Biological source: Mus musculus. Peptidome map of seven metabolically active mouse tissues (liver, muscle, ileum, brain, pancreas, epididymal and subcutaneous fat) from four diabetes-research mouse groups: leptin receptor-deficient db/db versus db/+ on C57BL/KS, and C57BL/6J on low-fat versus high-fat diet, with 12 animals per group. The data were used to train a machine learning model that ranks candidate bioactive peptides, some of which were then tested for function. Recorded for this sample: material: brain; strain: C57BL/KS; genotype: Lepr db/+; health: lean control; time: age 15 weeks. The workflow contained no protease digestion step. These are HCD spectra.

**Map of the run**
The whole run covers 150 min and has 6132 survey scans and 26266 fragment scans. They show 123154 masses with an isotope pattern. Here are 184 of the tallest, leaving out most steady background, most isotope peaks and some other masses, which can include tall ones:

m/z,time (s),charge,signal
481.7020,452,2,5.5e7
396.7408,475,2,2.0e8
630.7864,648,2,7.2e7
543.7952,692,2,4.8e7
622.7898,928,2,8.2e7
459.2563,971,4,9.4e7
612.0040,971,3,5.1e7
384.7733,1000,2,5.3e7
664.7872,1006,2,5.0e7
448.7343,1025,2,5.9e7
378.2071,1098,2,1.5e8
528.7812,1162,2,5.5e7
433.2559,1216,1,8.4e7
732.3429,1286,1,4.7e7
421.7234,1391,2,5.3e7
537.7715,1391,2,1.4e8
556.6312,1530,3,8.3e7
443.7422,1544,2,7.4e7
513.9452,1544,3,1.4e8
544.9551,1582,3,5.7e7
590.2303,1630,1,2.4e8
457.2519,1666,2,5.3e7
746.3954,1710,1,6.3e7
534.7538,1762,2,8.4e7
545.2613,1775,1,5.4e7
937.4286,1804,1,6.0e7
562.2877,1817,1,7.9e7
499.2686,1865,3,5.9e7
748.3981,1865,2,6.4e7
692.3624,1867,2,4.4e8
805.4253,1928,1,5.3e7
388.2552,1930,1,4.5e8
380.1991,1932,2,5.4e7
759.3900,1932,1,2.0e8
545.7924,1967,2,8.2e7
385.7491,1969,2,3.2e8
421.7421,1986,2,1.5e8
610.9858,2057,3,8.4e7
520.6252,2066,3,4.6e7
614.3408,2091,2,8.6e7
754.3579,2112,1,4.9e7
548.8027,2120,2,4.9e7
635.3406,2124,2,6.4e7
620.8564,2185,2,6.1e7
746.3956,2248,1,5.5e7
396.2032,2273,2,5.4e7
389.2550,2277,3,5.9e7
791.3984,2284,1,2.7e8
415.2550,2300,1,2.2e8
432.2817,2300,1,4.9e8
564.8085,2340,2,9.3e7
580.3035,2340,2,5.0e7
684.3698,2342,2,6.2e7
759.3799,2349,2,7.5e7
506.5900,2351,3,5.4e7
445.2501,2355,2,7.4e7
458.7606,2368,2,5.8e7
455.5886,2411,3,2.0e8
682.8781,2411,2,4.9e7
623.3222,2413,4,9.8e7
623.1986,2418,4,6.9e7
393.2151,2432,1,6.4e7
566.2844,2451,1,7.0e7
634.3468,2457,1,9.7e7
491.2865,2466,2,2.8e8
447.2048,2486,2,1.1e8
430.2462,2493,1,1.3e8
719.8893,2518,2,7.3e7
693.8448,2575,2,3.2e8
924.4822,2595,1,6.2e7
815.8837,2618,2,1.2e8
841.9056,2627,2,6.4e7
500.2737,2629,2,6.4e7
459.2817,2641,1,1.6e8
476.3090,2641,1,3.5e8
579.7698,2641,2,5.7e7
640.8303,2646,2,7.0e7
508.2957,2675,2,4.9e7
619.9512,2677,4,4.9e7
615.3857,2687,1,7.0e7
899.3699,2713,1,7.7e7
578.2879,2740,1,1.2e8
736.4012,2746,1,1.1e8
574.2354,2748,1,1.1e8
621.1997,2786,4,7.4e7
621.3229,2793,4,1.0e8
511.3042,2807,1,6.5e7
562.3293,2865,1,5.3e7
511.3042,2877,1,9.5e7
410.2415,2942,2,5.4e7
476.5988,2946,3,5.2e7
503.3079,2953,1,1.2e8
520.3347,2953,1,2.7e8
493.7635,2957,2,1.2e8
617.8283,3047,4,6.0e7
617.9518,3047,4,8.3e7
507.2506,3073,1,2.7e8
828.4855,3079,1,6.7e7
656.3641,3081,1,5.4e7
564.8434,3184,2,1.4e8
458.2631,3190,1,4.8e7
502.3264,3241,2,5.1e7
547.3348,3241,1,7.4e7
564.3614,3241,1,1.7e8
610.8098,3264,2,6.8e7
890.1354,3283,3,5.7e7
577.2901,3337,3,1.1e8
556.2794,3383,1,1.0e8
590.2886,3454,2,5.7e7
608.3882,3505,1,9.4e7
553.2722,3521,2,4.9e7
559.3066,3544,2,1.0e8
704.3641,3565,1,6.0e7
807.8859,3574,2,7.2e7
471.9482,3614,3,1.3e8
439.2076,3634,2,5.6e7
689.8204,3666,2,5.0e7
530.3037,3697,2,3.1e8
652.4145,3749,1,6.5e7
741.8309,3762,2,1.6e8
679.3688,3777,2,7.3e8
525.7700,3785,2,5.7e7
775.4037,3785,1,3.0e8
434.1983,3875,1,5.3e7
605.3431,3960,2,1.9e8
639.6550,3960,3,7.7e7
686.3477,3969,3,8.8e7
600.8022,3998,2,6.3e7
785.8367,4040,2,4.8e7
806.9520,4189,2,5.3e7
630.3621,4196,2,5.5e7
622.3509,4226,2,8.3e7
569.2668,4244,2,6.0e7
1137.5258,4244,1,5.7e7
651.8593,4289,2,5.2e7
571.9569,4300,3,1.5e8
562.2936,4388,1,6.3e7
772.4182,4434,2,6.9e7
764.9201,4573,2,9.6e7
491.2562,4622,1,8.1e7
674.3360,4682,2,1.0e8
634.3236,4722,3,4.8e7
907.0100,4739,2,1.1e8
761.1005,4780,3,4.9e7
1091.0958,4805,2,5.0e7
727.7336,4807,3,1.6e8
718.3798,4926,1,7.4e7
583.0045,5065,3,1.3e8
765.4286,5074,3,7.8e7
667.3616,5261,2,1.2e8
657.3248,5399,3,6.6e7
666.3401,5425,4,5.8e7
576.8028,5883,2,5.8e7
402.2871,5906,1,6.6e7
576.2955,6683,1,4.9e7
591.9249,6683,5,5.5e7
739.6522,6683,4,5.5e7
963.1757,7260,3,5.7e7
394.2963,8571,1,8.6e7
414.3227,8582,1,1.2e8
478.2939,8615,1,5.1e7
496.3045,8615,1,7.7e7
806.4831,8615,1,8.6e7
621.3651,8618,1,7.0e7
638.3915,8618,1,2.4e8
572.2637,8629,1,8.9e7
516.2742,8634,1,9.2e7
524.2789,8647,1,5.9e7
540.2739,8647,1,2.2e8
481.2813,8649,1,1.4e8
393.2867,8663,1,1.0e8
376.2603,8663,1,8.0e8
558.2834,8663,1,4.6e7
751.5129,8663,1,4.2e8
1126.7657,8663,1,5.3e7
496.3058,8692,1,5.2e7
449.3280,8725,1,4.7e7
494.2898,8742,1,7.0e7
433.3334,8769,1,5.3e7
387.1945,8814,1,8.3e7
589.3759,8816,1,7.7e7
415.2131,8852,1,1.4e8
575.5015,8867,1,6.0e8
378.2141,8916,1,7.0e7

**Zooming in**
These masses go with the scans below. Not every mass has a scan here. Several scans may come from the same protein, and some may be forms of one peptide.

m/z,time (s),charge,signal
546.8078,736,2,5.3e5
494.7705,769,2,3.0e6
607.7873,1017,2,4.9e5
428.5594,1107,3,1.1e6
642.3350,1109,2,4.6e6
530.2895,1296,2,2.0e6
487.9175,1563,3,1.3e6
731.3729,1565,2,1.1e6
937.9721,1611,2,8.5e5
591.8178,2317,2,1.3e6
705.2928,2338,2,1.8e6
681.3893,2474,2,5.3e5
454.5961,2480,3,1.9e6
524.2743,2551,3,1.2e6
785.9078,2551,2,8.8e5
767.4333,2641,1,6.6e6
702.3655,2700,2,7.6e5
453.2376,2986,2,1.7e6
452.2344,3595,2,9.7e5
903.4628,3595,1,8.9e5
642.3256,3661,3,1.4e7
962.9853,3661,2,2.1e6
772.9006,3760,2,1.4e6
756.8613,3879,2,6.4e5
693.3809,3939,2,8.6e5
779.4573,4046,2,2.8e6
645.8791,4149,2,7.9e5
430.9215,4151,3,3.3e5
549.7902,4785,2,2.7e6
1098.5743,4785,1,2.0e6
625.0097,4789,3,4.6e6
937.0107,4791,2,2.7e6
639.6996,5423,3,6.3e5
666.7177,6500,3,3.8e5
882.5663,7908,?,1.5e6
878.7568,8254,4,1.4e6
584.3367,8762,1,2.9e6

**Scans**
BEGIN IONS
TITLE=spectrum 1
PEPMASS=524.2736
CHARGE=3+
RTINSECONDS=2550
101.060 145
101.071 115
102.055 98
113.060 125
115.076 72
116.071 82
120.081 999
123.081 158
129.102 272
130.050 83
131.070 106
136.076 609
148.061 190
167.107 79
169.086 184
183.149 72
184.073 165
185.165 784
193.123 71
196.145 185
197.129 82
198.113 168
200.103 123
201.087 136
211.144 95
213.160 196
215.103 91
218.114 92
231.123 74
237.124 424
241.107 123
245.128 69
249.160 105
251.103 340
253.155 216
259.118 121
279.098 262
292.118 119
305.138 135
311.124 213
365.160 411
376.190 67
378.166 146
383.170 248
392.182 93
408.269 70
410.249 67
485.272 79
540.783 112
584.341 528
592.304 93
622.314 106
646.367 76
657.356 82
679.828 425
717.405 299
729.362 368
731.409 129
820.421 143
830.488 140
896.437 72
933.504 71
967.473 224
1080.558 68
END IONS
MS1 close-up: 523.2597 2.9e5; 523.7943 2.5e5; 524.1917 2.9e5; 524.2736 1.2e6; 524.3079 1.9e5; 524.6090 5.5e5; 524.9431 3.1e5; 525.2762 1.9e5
Assignments: {"102.055": "imm. E", "130.050": "y1-H2O", "136.076": "imm. Y", "148.061": "y1", "185.165": "a2", "213.160": "b2", "311.124": "y2", "378.166": "internal VDY", "392.182": "y3-H2O", "540.783": "y9 2+", "622.314": "y10 2+", "657.356": "b6-H2O", "679.828": "y11 2+", "729.362": "y12 2+", "896.437": "y7", "967.473": "y8", "1080.558": "y9"}
Possible identities:
1. IVDYIADKKDVYE (confidence 0.99)

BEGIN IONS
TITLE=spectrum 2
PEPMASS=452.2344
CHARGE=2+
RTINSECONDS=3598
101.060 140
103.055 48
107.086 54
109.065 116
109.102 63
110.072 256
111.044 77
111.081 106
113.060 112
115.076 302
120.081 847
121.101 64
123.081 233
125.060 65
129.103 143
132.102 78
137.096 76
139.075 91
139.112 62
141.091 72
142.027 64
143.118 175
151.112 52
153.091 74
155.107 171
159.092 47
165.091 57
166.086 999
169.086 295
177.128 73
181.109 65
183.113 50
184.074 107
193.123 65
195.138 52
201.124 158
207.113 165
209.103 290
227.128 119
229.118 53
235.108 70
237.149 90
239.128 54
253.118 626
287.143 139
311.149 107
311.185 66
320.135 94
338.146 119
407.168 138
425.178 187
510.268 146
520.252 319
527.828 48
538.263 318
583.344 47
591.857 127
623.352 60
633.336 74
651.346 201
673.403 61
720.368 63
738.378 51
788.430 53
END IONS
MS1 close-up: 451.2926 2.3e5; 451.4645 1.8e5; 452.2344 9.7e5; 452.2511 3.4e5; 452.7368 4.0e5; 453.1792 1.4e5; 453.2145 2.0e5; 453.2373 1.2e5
Assignments: {"110.072": "imm. H", "120.081": "imm. F", "166.086": "y1", "181.109": "a2", "183.113": "internal SI-H2O", "201.124": "internal SI", "209.103": "b2", "235.108": "y2-H2O", "253.118": "y2", "320.135": "b3-H2O", "338.146": "b3", "407.168": "b4-H2O", "425.178": "b4", "510.268": "a5", "520.252": "b5-H2O", "538.263": "b5", "623.352": "a6", "633.336": "b6-H2O", "651.346": "b6", "720.368": "b7-H2O", "738.378": "b7"}
Possible identities:
1. HAESILSF (confidence 0.99)

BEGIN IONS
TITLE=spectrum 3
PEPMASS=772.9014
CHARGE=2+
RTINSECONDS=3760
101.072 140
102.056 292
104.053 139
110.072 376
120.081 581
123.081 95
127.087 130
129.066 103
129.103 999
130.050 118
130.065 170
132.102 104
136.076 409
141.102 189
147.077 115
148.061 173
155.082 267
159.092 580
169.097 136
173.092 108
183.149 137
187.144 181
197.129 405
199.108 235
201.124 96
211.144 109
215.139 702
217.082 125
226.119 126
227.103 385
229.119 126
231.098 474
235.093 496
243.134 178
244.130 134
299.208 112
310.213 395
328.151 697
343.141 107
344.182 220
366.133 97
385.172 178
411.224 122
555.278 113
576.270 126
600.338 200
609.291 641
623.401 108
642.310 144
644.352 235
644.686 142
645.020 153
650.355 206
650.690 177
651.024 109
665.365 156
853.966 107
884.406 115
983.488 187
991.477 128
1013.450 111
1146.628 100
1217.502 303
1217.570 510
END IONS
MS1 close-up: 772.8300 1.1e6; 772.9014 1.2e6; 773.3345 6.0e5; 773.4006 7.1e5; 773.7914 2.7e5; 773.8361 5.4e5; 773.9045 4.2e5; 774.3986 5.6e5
Assignments: {"102.056": "imm. E", "104.053": "imm. M", "130.050": "y1-H2O", "148.061": "y1", "187.144": "a2", "197.129": "b2-H2O", "215.139": "b2", "217.082": "y2-H2O", "235.093": "y2", "310.213": "b3-H2O", "366.133": "y3", "411.224": "internal IPEA", "555.278": "internal PEAEK", "576.270": "y5", "609.291": "y11 2+", "642.310": "internal PEAEKS", "991.477": "y9", "1217.570": "y11"}
Possible identities:
1. LTIPEAEKSPLMSE (confidence 0.99)
Apparently also in the isolation window: SSWWTHVEM(ox)GPPD (2+), giving y2 231.098, y3 328.151, y4 385.172, b7 884.406, b8 1013.450, b10 1217.502

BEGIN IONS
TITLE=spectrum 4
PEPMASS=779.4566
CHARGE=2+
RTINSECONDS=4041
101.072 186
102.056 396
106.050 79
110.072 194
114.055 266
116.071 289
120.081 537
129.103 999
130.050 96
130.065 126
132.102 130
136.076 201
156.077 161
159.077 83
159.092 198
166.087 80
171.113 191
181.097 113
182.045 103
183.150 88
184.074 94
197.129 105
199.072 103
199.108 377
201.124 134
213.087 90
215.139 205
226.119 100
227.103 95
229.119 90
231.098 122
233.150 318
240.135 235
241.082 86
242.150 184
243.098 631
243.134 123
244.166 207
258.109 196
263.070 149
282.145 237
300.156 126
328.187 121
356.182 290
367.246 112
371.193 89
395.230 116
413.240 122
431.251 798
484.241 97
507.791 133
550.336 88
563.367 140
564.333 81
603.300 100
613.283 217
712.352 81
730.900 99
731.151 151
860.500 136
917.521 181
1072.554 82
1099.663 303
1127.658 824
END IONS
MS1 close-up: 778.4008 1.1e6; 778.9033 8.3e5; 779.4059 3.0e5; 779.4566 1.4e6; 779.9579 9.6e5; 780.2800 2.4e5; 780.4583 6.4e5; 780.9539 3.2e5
Assignments: {"102.056": "imm. E", "132.102": "y1", "183.150": "a2", "215.139": "y2-H2O", "233.150": "y2", "258.109": "internal AEG", "282.145": "internal PTT-H2O", "300.156": "internal PTT", "367.246": "b3", "413.240": "y4-H2O", "431.251": "y4", "507.791": "b10 2+", "563.367": "b5", "564.333": "b11 2+", "860.500": "b8", "917.521": "b9", "1099.663": "a11", "1127.658": "b11"}
Possible identities:
1. PLRPVPAEGPLPTTL (confidence 0.99)

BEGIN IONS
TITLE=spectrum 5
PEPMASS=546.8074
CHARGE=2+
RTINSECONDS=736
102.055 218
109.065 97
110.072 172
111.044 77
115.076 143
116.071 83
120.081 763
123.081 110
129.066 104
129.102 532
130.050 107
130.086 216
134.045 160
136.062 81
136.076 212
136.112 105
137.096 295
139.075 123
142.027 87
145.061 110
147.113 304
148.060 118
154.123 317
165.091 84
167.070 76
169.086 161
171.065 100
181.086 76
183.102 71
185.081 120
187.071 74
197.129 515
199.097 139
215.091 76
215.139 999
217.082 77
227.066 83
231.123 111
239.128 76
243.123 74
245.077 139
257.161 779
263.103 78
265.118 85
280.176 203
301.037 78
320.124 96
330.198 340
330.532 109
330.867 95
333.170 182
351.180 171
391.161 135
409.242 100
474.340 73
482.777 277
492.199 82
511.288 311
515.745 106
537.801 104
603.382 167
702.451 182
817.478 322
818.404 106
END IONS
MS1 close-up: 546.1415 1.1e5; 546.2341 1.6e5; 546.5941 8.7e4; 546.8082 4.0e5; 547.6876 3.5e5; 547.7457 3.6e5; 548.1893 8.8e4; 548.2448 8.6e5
Assignments: {"102.055": "imm. E", "120.081": "imm. F", "129.066": "b2", "129.102": "y1-H2O", "130.086": "y1-NH3", "147.113": "y1", "320.124": "internal GFD", "391.161": "b4", "409.242": "y7 2+", "474.340": "y4", "482.777": "y8 2+", "511.288": "y9 2+", "537.801": "p-H2O 2+", "603.382": "y5", "702.451": "y6", "817.478": "y7", "818.404": "b8"}
Possible identities:
1. AGFDVEKAKK (confidence 0.99)

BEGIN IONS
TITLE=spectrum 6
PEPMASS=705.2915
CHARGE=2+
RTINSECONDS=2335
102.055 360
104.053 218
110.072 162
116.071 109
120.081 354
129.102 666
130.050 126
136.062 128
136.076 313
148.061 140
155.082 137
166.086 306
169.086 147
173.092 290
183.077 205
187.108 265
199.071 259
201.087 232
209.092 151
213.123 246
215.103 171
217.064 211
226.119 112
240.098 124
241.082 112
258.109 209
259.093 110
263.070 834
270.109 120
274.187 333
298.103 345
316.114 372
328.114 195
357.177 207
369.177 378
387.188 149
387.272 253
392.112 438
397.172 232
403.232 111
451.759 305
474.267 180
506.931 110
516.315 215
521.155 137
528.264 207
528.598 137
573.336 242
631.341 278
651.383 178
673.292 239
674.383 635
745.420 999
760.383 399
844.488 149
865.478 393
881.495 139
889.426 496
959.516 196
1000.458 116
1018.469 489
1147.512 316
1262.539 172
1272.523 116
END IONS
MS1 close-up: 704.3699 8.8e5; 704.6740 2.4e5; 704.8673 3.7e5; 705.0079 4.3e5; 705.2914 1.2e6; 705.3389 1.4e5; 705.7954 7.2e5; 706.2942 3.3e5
Assignments: {"102.055": "imm. E", "104.053": "imm. M", "199.071": "b2-CH4SO", "263.070": "b2", "274.187": "y2", "328.114": "b3-CH4SO", "387.272": "y3", "392.112": "b3", "516.315": "y4", "521.155": "b4", "631.341": "y5", "673.292": "p-CH4SO 2+", "760.383": "y6", "889.426": "y7", "1000.458": "y8-H2O", "1018.469": "y8", "1147.512": "y9", "1262.539": "y10"}
Possible identities:
1. M(ox)DEEEEDEIRV (confidence 0.99)

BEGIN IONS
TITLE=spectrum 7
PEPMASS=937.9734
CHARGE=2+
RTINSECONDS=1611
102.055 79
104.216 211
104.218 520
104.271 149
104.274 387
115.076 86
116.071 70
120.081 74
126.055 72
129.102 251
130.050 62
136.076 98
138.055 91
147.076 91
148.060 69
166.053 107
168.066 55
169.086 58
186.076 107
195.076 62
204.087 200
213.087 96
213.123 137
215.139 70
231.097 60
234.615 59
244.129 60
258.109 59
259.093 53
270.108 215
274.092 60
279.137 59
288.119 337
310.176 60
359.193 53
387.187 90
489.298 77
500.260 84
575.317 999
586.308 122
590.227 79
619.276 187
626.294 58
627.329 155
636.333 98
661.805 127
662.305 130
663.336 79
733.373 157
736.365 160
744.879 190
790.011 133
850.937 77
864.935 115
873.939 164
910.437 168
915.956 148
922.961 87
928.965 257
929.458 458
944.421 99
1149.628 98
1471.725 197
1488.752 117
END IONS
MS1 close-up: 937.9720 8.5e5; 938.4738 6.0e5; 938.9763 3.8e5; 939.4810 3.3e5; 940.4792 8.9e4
Assignments: no assignments
Possible identities: no peptide assigned

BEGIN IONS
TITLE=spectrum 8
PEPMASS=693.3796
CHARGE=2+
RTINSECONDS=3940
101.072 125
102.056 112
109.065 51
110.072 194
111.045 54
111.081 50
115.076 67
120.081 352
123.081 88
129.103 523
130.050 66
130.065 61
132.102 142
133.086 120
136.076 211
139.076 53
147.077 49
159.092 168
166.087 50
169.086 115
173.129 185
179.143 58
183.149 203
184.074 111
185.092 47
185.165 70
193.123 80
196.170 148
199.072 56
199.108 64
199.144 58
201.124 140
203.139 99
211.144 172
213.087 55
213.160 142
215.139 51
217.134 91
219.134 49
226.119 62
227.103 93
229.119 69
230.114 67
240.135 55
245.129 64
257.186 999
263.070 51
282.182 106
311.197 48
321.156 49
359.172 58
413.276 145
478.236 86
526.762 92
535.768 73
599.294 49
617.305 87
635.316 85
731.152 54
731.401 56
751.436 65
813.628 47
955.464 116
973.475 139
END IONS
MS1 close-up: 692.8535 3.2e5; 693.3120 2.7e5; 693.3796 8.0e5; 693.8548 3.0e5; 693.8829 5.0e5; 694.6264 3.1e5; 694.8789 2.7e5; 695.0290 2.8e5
Assignments: {"102.056": "a1", "110.072": "imm. H", "132.102": "y1", "199.108": "a2", "203.139": "y2", "227.103": "b2", "282.182": "internal PLA", "413.276": "y4", "478.236": "b10-H2O 2+", "526.762": "b11-H2O 2+", "535.768": "b11 2+", "617.305": "b6-H2O", "635.316": "b6", "751.436": "y8", "955.464": "b10-H2O", "973.475": "b10"}
Possible identities:
1. EPHGLTPGPSPLAL (confidence 0.90)

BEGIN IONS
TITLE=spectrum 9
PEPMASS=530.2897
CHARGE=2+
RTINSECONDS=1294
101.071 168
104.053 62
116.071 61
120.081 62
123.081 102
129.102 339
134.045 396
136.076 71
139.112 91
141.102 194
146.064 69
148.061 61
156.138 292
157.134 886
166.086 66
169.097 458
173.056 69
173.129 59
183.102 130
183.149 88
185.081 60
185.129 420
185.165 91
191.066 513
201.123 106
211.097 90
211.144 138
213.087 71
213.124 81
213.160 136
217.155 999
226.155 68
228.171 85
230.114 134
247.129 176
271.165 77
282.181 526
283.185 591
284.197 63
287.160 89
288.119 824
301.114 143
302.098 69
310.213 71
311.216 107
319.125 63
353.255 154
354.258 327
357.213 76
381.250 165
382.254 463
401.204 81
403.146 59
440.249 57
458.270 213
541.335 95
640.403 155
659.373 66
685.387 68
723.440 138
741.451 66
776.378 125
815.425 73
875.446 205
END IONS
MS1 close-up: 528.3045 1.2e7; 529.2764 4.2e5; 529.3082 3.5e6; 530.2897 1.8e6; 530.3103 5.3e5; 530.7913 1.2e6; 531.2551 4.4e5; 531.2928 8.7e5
Assignments: {"101.071": "imm. Q", "134.045": "y1", "157.134": "a2", "173.056": "y2-H2O", "185.129": "b2", "191.066": "y2", "284.197": "b3", "301.114": "y3-H2O", "302.098": "y3-NH3", "319.125": "y3", "357.213": "internal VKE", "403.146": "y4-NH3", "541.335": "b5", "640.403": "b6", "723.440": "b7-H2O", "741.451": "b7", "776.378": "y7", "875.446": "y8"}
Possible identities:
1. AIVKEVTQGD (confidence 0.99)

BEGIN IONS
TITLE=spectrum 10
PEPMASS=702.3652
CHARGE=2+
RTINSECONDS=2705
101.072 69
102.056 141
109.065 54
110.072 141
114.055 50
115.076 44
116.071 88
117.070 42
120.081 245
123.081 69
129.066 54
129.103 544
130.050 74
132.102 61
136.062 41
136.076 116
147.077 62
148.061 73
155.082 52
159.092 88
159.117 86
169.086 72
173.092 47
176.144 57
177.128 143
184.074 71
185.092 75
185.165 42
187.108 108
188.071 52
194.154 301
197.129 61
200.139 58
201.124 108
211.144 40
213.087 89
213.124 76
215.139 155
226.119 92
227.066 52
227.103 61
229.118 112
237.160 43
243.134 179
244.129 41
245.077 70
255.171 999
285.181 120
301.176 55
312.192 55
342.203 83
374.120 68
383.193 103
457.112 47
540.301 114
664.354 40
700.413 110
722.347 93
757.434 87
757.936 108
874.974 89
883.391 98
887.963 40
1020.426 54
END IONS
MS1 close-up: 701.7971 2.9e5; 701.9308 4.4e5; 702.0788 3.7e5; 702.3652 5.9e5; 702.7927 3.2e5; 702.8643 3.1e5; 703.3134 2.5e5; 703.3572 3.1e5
Assignments: no assignments
Possible identities: unknown

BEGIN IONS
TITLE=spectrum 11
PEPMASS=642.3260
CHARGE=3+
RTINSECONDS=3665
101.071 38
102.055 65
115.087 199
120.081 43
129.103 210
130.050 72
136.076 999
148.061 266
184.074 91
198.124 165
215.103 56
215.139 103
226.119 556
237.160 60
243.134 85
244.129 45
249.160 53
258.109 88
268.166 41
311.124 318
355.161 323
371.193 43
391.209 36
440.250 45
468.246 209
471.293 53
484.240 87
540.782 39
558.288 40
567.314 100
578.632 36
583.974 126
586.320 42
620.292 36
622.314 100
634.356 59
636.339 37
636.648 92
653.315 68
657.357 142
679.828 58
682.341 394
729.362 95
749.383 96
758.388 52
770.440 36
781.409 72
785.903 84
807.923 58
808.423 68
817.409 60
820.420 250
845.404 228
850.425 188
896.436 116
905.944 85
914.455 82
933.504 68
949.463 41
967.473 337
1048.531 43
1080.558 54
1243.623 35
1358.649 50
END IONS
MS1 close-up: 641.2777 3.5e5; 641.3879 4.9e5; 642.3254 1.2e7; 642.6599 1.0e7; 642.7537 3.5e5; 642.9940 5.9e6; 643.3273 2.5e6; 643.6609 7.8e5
Compared with scan 1, the neutral mass is about 354.16 Da heavier. Recurring here: scan 1's y2, y7, y8, y9, y9 2+, y10 2+, y11 2+ and y12 2+. Shifted by that mass: that scan's b2 to 567.314 (b5 here).
Assignments: {"101.071": "imm. Q", "102.055": "imm. E", "130.050": "y1-H2O", "136.076": "imm. Y", "148.061": "y1", "198.124": "a2", "215.103": "internal VD", "215.139": "internal EI-CO", "226.119": "b2", "243.134": "internal EI", "244.129": "internal DK", "258.109": "internal QE", "311.124": "y2", "355.161": "b3", "371.193": "internal QEI", "391.209": "y6 2+", "440.250": "a4", "468.246": "b4", "471.293": "internal KKDV", "484.240": "y8 2+", "540.782": "y9 2+", "567.314": "b5", "622.314": "y10 2+", "636.648": "p-NH3 3+", "653.315": "y5", "679.828": "y11 2+", "682.341": "b6", "729.362": "y12 2+", "749.383": "b13-H2O 2+", "758.388": "b13 2+", "781.409": "y6", "785.903": "y13 2+", "807.923": "b14 2+", "808.423": "b14 2+ isotope", "817.409": "a7", "845.404": "b7", "850.425": "y14 2+", "896.436": "y7", "905.944": "y15-NH3 2+", "914.455": "y15 2+", "949.463": "y8-H2O", "967.473": "y8", "1080.558": "y9", "1243.623": "y10", "1358.649": "y11"}
Possible identities:
1. PQEIVDYIADKKDVYE (confidence 0.99)

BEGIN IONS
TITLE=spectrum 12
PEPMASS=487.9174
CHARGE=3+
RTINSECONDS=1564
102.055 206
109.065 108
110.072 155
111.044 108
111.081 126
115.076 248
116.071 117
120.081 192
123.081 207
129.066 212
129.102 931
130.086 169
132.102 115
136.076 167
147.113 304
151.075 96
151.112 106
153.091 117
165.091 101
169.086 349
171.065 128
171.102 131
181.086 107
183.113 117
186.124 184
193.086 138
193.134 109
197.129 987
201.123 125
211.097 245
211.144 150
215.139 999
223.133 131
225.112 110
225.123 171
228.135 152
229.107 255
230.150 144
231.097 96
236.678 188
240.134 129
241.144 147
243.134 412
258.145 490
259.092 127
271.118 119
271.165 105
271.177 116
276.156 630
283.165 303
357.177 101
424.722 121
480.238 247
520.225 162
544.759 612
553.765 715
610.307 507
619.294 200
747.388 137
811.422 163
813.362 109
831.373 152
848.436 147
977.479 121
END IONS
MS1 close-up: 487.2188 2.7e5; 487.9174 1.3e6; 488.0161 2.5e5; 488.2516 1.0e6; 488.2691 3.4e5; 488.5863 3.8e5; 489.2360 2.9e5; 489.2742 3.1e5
Assignments: {"102.055": "a1", "129.102": "y1-H2O", "130.086": "y1-NH3", "147.113": "y1", "215.139": "a2", "225.123": "b2-H2O", "230.150": "internal TK", "231.097": "internal ET", "243.134": "b2", "258.145": "y2-H2O", "259.092": "internal EE", "276.156": "y2", "424.722": "y7 2+", "480.238": "y8-H2O 2+", "520.225": "y4", "544.759": "y9-H2O 2+", "553.765": "y9 2+", "610.307": "y10 2+", "619.294": "y5", "747.388": "y6", "848.436": "y7", "977.479": "y8"}
Possible identities:
1. EIIEETKVEDEK (confidence 0.99)

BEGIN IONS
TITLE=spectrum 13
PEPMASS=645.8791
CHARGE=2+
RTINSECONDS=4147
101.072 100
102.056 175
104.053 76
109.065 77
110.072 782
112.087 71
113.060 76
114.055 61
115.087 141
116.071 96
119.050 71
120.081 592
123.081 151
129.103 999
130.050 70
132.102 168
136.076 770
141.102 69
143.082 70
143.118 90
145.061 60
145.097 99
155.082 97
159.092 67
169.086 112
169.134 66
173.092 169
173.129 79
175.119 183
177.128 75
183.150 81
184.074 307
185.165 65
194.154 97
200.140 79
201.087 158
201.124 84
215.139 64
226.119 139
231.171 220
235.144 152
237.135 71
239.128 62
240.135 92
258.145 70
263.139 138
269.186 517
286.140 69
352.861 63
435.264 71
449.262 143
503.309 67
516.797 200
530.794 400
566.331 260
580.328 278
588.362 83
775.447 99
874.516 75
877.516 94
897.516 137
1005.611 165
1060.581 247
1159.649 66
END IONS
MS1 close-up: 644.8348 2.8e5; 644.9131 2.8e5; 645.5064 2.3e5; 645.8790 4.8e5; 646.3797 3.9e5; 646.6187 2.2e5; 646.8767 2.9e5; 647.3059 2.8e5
Assignments: {"112.087": "imm. R-NH3", "132.102": "y1", "136.076": "imm. Y", "145.061": "a2", "231.171": "y2", "258.145": "a3", "286.140": "b3", "449.262": "b8 2+", "503.309": "y8 2+", "530.794": "b9 2+", "580.328": "b10 2+", "588.362": "y10 2+", "877.516": "y7", "897.516": "b8", "1005.611": "y8", "1060.581": "b9", "1159.649": "b10"}
Possible identities:
1. DGIKDRVLYVL (confidence 0.99)

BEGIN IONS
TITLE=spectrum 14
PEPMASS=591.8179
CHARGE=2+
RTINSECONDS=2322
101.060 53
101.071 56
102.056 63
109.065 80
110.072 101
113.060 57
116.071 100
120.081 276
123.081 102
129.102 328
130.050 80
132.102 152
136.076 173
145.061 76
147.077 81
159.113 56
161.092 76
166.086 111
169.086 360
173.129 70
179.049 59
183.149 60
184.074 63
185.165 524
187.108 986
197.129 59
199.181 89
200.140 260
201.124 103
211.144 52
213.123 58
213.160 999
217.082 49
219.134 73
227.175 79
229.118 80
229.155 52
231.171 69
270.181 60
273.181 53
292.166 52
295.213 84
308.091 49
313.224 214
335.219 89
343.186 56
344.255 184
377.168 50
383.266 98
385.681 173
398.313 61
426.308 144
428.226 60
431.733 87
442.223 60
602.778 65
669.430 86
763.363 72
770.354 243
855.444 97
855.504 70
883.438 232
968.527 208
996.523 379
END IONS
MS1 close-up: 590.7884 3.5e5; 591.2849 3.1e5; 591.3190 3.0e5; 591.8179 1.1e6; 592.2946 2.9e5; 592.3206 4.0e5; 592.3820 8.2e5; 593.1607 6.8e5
Assignments: no assignments
Possible identities: none found

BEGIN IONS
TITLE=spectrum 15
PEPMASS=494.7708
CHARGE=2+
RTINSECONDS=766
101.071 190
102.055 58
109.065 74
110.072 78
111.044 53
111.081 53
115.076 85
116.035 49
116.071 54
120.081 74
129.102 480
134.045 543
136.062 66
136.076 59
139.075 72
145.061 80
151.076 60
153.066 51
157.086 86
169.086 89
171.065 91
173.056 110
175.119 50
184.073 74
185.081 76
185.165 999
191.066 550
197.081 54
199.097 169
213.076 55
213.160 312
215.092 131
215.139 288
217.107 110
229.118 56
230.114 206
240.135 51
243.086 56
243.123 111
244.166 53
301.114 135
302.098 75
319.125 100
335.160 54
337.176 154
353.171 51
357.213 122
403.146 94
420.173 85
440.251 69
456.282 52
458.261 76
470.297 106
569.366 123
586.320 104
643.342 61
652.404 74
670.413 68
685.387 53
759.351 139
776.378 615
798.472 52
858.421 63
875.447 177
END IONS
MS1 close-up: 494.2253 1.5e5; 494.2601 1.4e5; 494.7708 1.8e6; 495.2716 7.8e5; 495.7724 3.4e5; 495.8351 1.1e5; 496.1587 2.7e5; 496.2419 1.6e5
Compared with scan 9, the neutral mass is about 71.04 Da lighter. The peaks in common include scan 9's y1, y2, y3, y7 and y8. Shifted by that mass: that scan's b3 to 213.160 (b2 here), b5 to 470.297 (b4 here), b6 to 569.366 (b5 here), b7 to 670.413 (b6 here).
Assignments: {"101.071": "imm. Q", "102.055": "imm. E", "116.035": "y1-H2O", "134.045": "y1", "173.056": "y2-H2O", "185.165": "a2", "191.066": "y2", "213.160": "b2", "229.118": "internal EV", "230.114": "internal TQ", "301.114": "y3-H2O", "302.098": "y3-NH3", "319.125": "y3", "357.213": "internal VKE", "403.146": "y4-NH3", "420.173": "y4", "456.282": "internal VKEV", "458.261": "internal KEVT", "470.297": "b4", "569.366": "b5", "652.404": "b6-H2O", "670.413": "b6", "759.351": "y7-NH3", "776.378": "y7", "798.472": "b7", "858.421": "y8-NH3", "875.447": "y8"}
Possible identities:
1. IVKEVTQGD (confidence 0.99)

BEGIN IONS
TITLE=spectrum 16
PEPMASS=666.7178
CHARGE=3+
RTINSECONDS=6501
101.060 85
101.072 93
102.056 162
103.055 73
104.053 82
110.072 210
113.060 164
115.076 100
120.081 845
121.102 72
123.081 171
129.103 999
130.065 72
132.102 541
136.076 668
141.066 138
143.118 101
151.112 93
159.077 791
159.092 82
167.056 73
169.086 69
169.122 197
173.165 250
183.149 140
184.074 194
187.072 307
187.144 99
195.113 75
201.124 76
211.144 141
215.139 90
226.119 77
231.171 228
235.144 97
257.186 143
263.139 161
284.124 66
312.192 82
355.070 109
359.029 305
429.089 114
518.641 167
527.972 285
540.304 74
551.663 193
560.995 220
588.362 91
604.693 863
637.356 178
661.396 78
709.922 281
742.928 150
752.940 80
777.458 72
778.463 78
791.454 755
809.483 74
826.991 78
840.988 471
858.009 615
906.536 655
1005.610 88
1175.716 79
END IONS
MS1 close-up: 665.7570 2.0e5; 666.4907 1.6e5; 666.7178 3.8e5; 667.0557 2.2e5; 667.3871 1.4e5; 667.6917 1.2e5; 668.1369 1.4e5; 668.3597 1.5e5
Relative to scan 13, this peptide measures about 707.39 Da heavier. Shared peaks include that scan's y1, y2, y8 and y10 2+.
Assignments: {"132.102": "y1", "136.076": "imm. Y", "159.077": "a2", "187.072": "b2", "231.171": "y2", "284.124": "b3", "312.192": "internal PLT", "540.304": "internal PLTLD", "588.362": "y10 2+", "604.693": "y16 3+", "637.356": "y11-NH3 2+", "752.940": "y13 2+", "809.483": "y14 2+", "858.009": "y15 2+", "906.536": "y16 2+", "1005.610": "y8", "1175.716": "y10"}
Possible identities:
1. DAPPLTLDGIKDRVLYVL (confidence 0.90)

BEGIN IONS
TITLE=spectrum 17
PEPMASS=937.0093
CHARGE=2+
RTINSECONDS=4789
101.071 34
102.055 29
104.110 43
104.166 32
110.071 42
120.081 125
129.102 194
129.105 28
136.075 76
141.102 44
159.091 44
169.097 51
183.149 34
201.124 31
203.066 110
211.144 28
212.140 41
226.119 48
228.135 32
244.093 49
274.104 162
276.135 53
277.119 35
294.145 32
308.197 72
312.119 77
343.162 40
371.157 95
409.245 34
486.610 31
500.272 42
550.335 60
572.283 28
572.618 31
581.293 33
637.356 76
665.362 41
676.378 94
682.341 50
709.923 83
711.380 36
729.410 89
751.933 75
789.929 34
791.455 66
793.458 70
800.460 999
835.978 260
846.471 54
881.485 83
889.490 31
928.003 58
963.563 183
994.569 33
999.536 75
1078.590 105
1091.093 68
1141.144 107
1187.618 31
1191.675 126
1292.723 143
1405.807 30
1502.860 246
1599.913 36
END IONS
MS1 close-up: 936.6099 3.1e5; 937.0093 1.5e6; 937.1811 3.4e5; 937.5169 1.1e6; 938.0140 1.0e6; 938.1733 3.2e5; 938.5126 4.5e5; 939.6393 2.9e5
Assignments: {"136.075": "imm. Y", "141.102": "internal AP-CO", "169.097": "internal AP", "183.149": "internal PL-CO", "203.066": "b2", "211.144": "internal PL", "274.104": "b3", "308.197": "internal PPL", "343.162": "a4", "371.157": "b4", "409.245": "internal PPLT", "550.335": "y4", "581.293": "b6", "637.356": "internal PPLTLD", "665.362": "y5", "682.341": "b7", "751.933": "y13 2+", "789.929": "b15 2+", "791.455": "y14-H2O 2+", "793.458": "y6", "800.460": "y14 2+", "835.978": "y15 2+", "846.471": "b16 2+", "928.003": "p-H2O 2+", "963.563": "y8", "1078.590": "y9", "1191.675": "y10", "1292.723": "y11", "1405.807": "y12", "1502.860": "y13", "1599.913": "y14"}
Possible identities:
1. SDAPPLTLDGIKDRVLY (confidence 0.99)

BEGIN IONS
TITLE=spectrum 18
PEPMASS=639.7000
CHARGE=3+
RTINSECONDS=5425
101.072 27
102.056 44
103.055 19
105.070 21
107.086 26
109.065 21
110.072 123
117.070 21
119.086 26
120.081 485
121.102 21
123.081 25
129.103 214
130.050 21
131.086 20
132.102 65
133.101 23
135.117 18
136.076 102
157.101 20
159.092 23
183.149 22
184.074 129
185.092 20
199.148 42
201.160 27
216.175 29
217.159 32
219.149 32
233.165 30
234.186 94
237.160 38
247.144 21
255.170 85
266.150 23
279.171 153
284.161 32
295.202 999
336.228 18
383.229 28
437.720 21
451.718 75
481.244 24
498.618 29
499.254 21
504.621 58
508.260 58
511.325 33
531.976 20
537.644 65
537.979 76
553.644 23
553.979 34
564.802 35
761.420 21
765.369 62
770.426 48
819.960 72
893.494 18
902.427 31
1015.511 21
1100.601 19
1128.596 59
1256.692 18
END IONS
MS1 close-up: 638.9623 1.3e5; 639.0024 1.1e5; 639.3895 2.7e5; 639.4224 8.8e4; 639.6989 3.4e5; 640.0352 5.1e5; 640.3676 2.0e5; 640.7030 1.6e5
Assignments: {"101.072": "imm. Q", "102.056": "a1", "110.072": "imm. H", "120.081": "imm. F", "130.050": "b1", "132.102": "y1", "266.150": "internal PSV-H2O", "279.171": "y2", "284.161": "internal PSV", "383.229": "internal PSVV", "451.718": "b7 2+", "499.254": "b8-H2O 2+", "508.260": "b8 2+", "564.802": "b9 2+", "761.420": "b13-H2O 2+", "765.369": "b6", "770.426": "b13 2+", "819.960": "b14 2+", "893.494": "b15 2+", "902.427": "b7", "1015.511": "b8", "1100.601": "a9", "1128.596": "b9", "1256.692": "b10"}
Possible identities:
1. (ac)-SFRFGQHLIKPSVVFL (confidence 0.99)

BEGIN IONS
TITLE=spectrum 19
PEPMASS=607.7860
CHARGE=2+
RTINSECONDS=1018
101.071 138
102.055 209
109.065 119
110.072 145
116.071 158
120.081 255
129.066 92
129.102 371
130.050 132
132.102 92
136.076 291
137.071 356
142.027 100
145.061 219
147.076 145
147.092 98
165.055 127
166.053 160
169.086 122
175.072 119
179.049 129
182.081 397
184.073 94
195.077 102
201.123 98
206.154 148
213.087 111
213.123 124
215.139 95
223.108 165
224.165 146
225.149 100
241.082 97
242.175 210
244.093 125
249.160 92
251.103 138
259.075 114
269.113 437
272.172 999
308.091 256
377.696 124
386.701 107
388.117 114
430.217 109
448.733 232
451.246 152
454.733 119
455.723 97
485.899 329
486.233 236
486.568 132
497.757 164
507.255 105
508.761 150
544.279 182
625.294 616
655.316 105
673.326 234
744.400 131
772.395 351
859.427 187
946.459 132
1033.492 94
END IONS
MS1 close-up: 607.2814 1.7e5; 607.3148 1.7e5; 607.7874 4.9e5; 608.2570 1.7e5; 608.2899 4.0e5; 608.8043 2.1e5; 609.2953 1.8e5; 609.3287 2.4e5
Assignments: {"136.076": "imm. Y", "182.081": "y1", "251.103": "y2-H2O", "269.113": "y2", "377.696": "b8-H2O 2+", "386.701": "b8 2+", "430.217": "b9 2+", "655.316": "b7-H2O", "673.326": "b7", "744.400": "a8", "772.395": "b8", "859.427": "b9", "946.459": "b10", "1033.492": "b11"}
Possible identities:
1. SRGSPSTVSSSY (confidence 0.90)

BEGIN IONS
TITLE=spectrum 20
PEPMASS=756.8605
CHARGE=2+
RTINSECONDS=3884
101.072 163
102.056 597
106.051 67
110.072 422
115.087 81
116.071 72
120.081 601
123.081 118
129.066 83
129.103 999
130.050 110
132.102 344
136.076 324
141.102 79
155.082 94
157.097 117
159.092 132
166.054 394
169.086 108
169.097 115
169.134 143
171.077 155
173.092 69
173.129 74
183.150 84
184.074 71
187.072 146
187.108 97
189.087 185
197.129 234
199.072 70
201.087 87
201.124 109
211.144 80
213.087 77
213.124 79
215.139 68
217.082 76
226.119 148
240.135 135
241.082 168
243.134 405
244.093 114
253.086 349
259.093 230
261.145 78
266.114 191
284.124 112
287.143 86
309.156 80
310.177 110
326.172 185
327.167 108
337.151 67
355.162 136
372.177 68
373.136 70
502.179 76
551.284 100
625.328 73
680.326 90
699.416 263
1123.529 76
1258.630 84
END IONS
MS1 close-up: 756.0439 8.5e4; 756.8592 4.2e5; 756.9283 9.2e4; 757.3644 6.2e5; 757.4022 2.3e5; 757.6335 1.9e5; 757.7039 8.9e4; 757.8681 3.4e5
Assignments: {"102.056": "a1", "132.102": "y1", "187.072": "b2", "226.119": "internal GPA", "243.134": "y2-H2O", "244.093": "internal GGE", "261.145": "y2", "266.114": "b3-H2O", "284.124": "b3", "326.172": "internal PVE", "327.167": "a4", "337.151": "b4-H2O", "355.162": "b4", "372.177": "y3-H2O", "373.136": "internal GGEE", "551.284": "b6", "680.326": "b7", "1123.529": "b12"}
Possible identities:
1. EGPAPVESLGGEEEI (confidence 0.99)

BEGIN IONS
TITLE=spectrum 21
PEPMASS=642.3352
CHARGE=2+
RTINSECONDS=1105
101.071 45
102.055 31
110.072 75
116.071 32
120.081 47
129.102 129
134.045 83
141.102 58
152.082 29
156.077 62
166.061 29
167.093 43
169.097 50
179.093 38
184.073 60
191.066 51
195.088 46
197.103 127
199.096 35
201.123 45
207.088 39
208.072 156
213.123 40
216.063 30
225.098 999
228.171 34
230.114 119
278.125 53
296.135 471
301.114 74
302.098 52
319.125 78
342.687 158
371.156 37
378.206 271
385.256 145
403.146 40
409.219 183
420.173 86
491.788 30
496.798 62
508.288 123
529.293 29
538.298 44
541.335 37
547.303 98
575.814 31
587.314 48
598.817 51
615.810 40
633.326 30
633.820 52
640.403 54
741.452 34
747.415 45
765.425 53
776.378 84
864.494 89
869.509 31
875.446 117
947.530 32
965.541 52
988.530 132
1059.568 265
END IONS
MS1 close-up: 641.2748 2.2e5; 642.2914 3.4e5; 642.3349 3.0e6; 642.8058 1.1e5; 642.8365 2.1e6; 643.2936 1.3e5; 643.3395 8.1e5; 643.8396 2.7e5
Compared with scan 9, this peptide measures about 224.09 Da heavier. Recurring here: scan 9's y1, y2, y3, y7 and y8. Moved by the same mass: that scan's b2 to 409.219 (b4 here), b3 to 508.288 (b5 here), b5 to 765.425 (b7 here), b6 to 864.494 (b8 here), b7 to 965.541 (b9 here).
Assignments: {"101.071": "imm. Q", "102.055": "imm. E", "110.072": "imm. H", "134.045": "y1", "191.066": "y2", "197.103": "a2", "201.123": "internal VT", "207.088": "b2-H2O", "225.098": "b2", "228.171": "internal VK", "230.114": "internal TQ", "278.125": "b3-H2O", "296.135": "b3", "301.114": "y3-H2O", "302.098": "y3-NH3", "319.125": "y3", "403.146": "y4-NH3", "409.219": "b4", "420.173": "y4", "508.288": "b5", "538.298": "b10-H2O 2+", "547.303": "b10 2+", "575.814": "b11 2+", "598.817": "y11 2+", "633.326": "p-H2O 2+", "633.820": "p-NH3 2+", "747.415": "b7-H2O", "765.425": "b7", "776.378": "y7", "864.494": "b8", "875.446": "y8", "947.530": "b9-H2O", "965.541": "b9", "988.530": "y9", "1059.568": "y10"}
Possible identities:
1. SHAIVKEVTQGD (confidence 0.99)

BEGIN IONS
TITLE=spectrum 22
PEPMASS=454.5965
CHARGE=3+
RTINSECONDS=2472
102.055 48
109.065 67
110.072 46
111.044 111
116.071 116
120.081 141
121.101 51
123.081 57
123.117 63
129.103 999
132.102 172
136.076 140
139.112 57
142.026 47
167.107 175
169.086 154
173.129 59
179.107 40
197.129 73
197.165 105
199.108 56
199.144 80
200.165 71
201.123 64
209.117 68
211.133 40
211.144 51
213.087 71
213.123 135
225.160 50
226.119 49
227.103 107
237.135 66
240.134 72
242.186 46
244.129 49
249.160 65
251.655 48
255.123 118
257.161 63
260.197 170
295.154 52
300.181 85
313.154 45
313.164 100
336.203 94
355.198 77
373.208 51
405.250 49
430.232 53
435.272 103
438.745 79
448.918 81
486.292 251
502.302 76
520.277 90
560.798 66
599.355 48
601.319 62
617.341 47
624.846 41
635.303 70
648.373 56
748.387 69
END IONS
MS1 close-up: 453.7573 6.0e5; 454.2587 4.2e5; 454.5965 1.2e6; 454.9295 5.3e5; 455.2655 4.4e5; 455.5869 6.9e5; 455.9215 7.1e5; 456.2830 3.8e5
Assignments: {"102.055": "imm. E", "132.102": "y1", "136.076": "imm. Y", "225.160": "b2-NH3", "242.186": "b2", "260.197": "y2", "355.198": "internal PEK", "405.250": "b3", "430.232": "b7-NH3 2+", "438.745": "b7 2+", "448.918": "p-NH3 3+", "486.292": "y4", "520.277": "b4", "560.798": "y9 2+", "601.319": "y5", "617.341": "y10 2+", "648.373": "b5"}
Possible identities:
1. KLYDKIDPEKL (confidence 0.99)

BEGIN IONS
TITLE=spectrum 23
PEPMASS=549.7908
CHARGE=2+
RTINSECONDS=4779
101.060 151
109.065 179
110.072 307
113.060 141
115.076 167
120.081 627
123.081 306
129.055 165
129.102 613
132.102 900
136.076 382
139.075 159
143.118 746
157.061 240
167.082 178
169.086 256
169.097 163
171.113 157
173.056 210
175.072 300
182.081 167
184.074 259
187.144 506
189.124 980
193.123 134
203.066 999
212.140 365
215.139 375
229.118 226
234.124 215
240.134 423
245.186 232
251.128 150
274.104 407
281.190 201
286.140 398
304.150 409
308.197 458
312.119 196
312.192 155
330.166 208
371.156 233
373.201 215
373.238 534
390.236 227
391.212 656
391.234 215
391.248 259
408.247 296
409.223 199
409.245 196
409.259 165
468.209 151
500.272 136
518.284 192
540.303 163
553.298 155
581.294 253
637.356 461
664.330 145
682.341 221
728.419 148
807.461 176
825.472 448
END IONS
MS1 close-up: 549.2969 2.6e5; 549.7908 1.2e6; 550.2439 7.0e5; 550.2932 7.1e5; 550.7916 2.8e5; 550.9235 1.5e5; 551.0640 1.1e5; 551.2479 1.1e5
Compared with scan 17, the neutral mass is about 774.44 Da lighter. Recurring here: scan 17's b2, b3, b4, b6 and b7. Shifted by that mass: that scan's y8 to 189.124 (y2 here), y9 to 304.150 (y3 here), y11 to 518.284 (y5 here), y13 to 728.419 (y7 here), y14 to 825.472 (y8 here).
Assignments: {"132.102": "y1", "171.113": "y2-H2O", "175.072": "a2", "189.124": "y2", "203.066": "b2", "274.104": "b3", "286.140": "y3-H2O", "304.150": "y3", "308.197": "internal PPL", "312.192": "internal PLT", "330.166": "internal TLD", "371.156": "b4", "409.245": "internal PPLT", "468.209": "b5", "500.272": "y5-H2O", "518.284": "y5", "540.303": "internal PLTLD", "553.298": "a6", "581.294": "b6", "637.356": "internal PPLTLD", "664.330": "b7-H2O", "682.341": "b7", "728.419": "y7", "807.461": "y8-H2O", "825.472": "y8"}
Possible identities:
1. SDAPPLTLDGI (confidence 0.99)

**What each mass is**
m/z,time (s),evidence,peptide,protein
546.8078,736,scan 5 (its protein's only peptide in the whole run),AGFDVEKAKK,Lzic (rests on one peptide)
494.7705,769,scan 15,IVKEVTQGD,Nefm
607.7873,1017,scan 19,SRGSPSTVSSSY,Nefm
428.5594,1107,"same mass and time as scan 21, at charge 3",SHAIVKEVTQGD,Nefm
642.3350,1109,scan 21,SHAIVKEVTQGD,Nefm
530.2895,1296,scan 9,AIVKEVTQGD,Nefm
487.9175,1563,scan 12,EIIEETKVEDEK,Nefm
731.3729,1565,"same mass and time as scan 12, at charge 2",EIIEETKVEDEK,Nefm
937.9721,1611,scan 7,unassigned,-
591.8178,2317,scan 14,unassigned,-
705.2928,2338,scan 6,M(ox)DEEEEDEIRV,Cdc42ep4
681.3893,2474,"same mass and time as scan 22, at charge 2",KLYDKIDPEKL,Ndufab1
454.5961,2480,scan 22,KLYDKIDPEKL,Ndufab1
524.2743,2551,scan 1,IVDYIADKKDVYE,Ndufab1
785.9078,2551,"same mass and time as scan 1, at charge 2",IVDYIADKKDVYE,Ndufab1
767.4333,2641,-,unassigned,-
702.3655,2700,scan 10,unassigned,-
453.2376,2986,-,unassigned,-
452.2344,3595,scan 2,HAESILSF,Cdc42ep4
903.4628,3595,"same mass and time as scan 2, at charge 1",HAESILSF,Cdc42ep4
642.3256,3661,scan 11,PQEIVDYIADKKDVYE,Ndufab1
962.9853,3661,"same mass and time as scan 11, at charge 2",PQEIVDYIADKKDVYE,Ndufab1
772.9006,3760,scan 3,LTIPEAEKSPLMSE,Cand1
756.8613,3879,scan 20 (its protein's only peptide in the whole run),EGPAPVESLGGEEEI,Dkk3 (rests on one peptide)
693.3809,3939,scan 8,EPHGLTPGPSPLAL,Nacad
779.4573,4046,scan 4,PLRPVPAEGPLPTTL,Nacad
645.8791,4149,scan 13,DGIKDRVLYVL,Ndufab1
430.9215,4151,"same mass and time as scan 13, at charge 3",DGIKDRVLYVL,Ndufab1
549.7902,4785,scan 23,SDAPPLTLDGI,Ndufab1
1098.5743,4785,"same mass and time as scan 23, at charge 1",SDAPPLTLDGI,Ndufab1
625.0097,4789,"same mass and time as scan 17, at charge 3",SDAPPLTLDGIKDRVLY,Ndufab1
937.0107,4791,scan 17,SDAPPLTLDGIKDRVLY,Ndufab1
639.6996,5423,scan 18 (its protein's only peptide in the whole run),(ac)-SFRFGQHLIKPSVVFL,Fhit (rests on one peptide)
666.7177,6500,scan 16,DAPPLTLDGIKDRVLYVL,Ndufab1
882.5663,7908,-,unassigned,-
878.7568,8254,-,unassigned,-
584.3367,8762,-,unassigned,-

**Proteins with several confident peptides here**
- Scans 1, 11, 13, 16, 17, 22 and 23: 7 peptides of Acyl carrier protein, mitochondrial (Ndufab1, Q9CR21). These scans cover residues 69-98 and 141-156 of its 156 residues.
- Scans 2 and 6: 2 peptides of Cdc42 effector protein 4 (Cdc42ep4, Q9JM96). These scans cover residues 193-200 and 339-349 of its 349 residues.
- Scans 4 and 8: 2 peptides of NAC-alpha domain-containing protein 1 (Nacad, Q5SWP3). These scans cover residues 108-121 and 168-182 of its 1504 residues.
- Scans 9, 12, 15, 19 and 21: 5 peptides of Neurofilament medium polypeptide (Nefm, P08553). These scans cover residues 41-52, 454-465 and 837-848 of its 848 residues.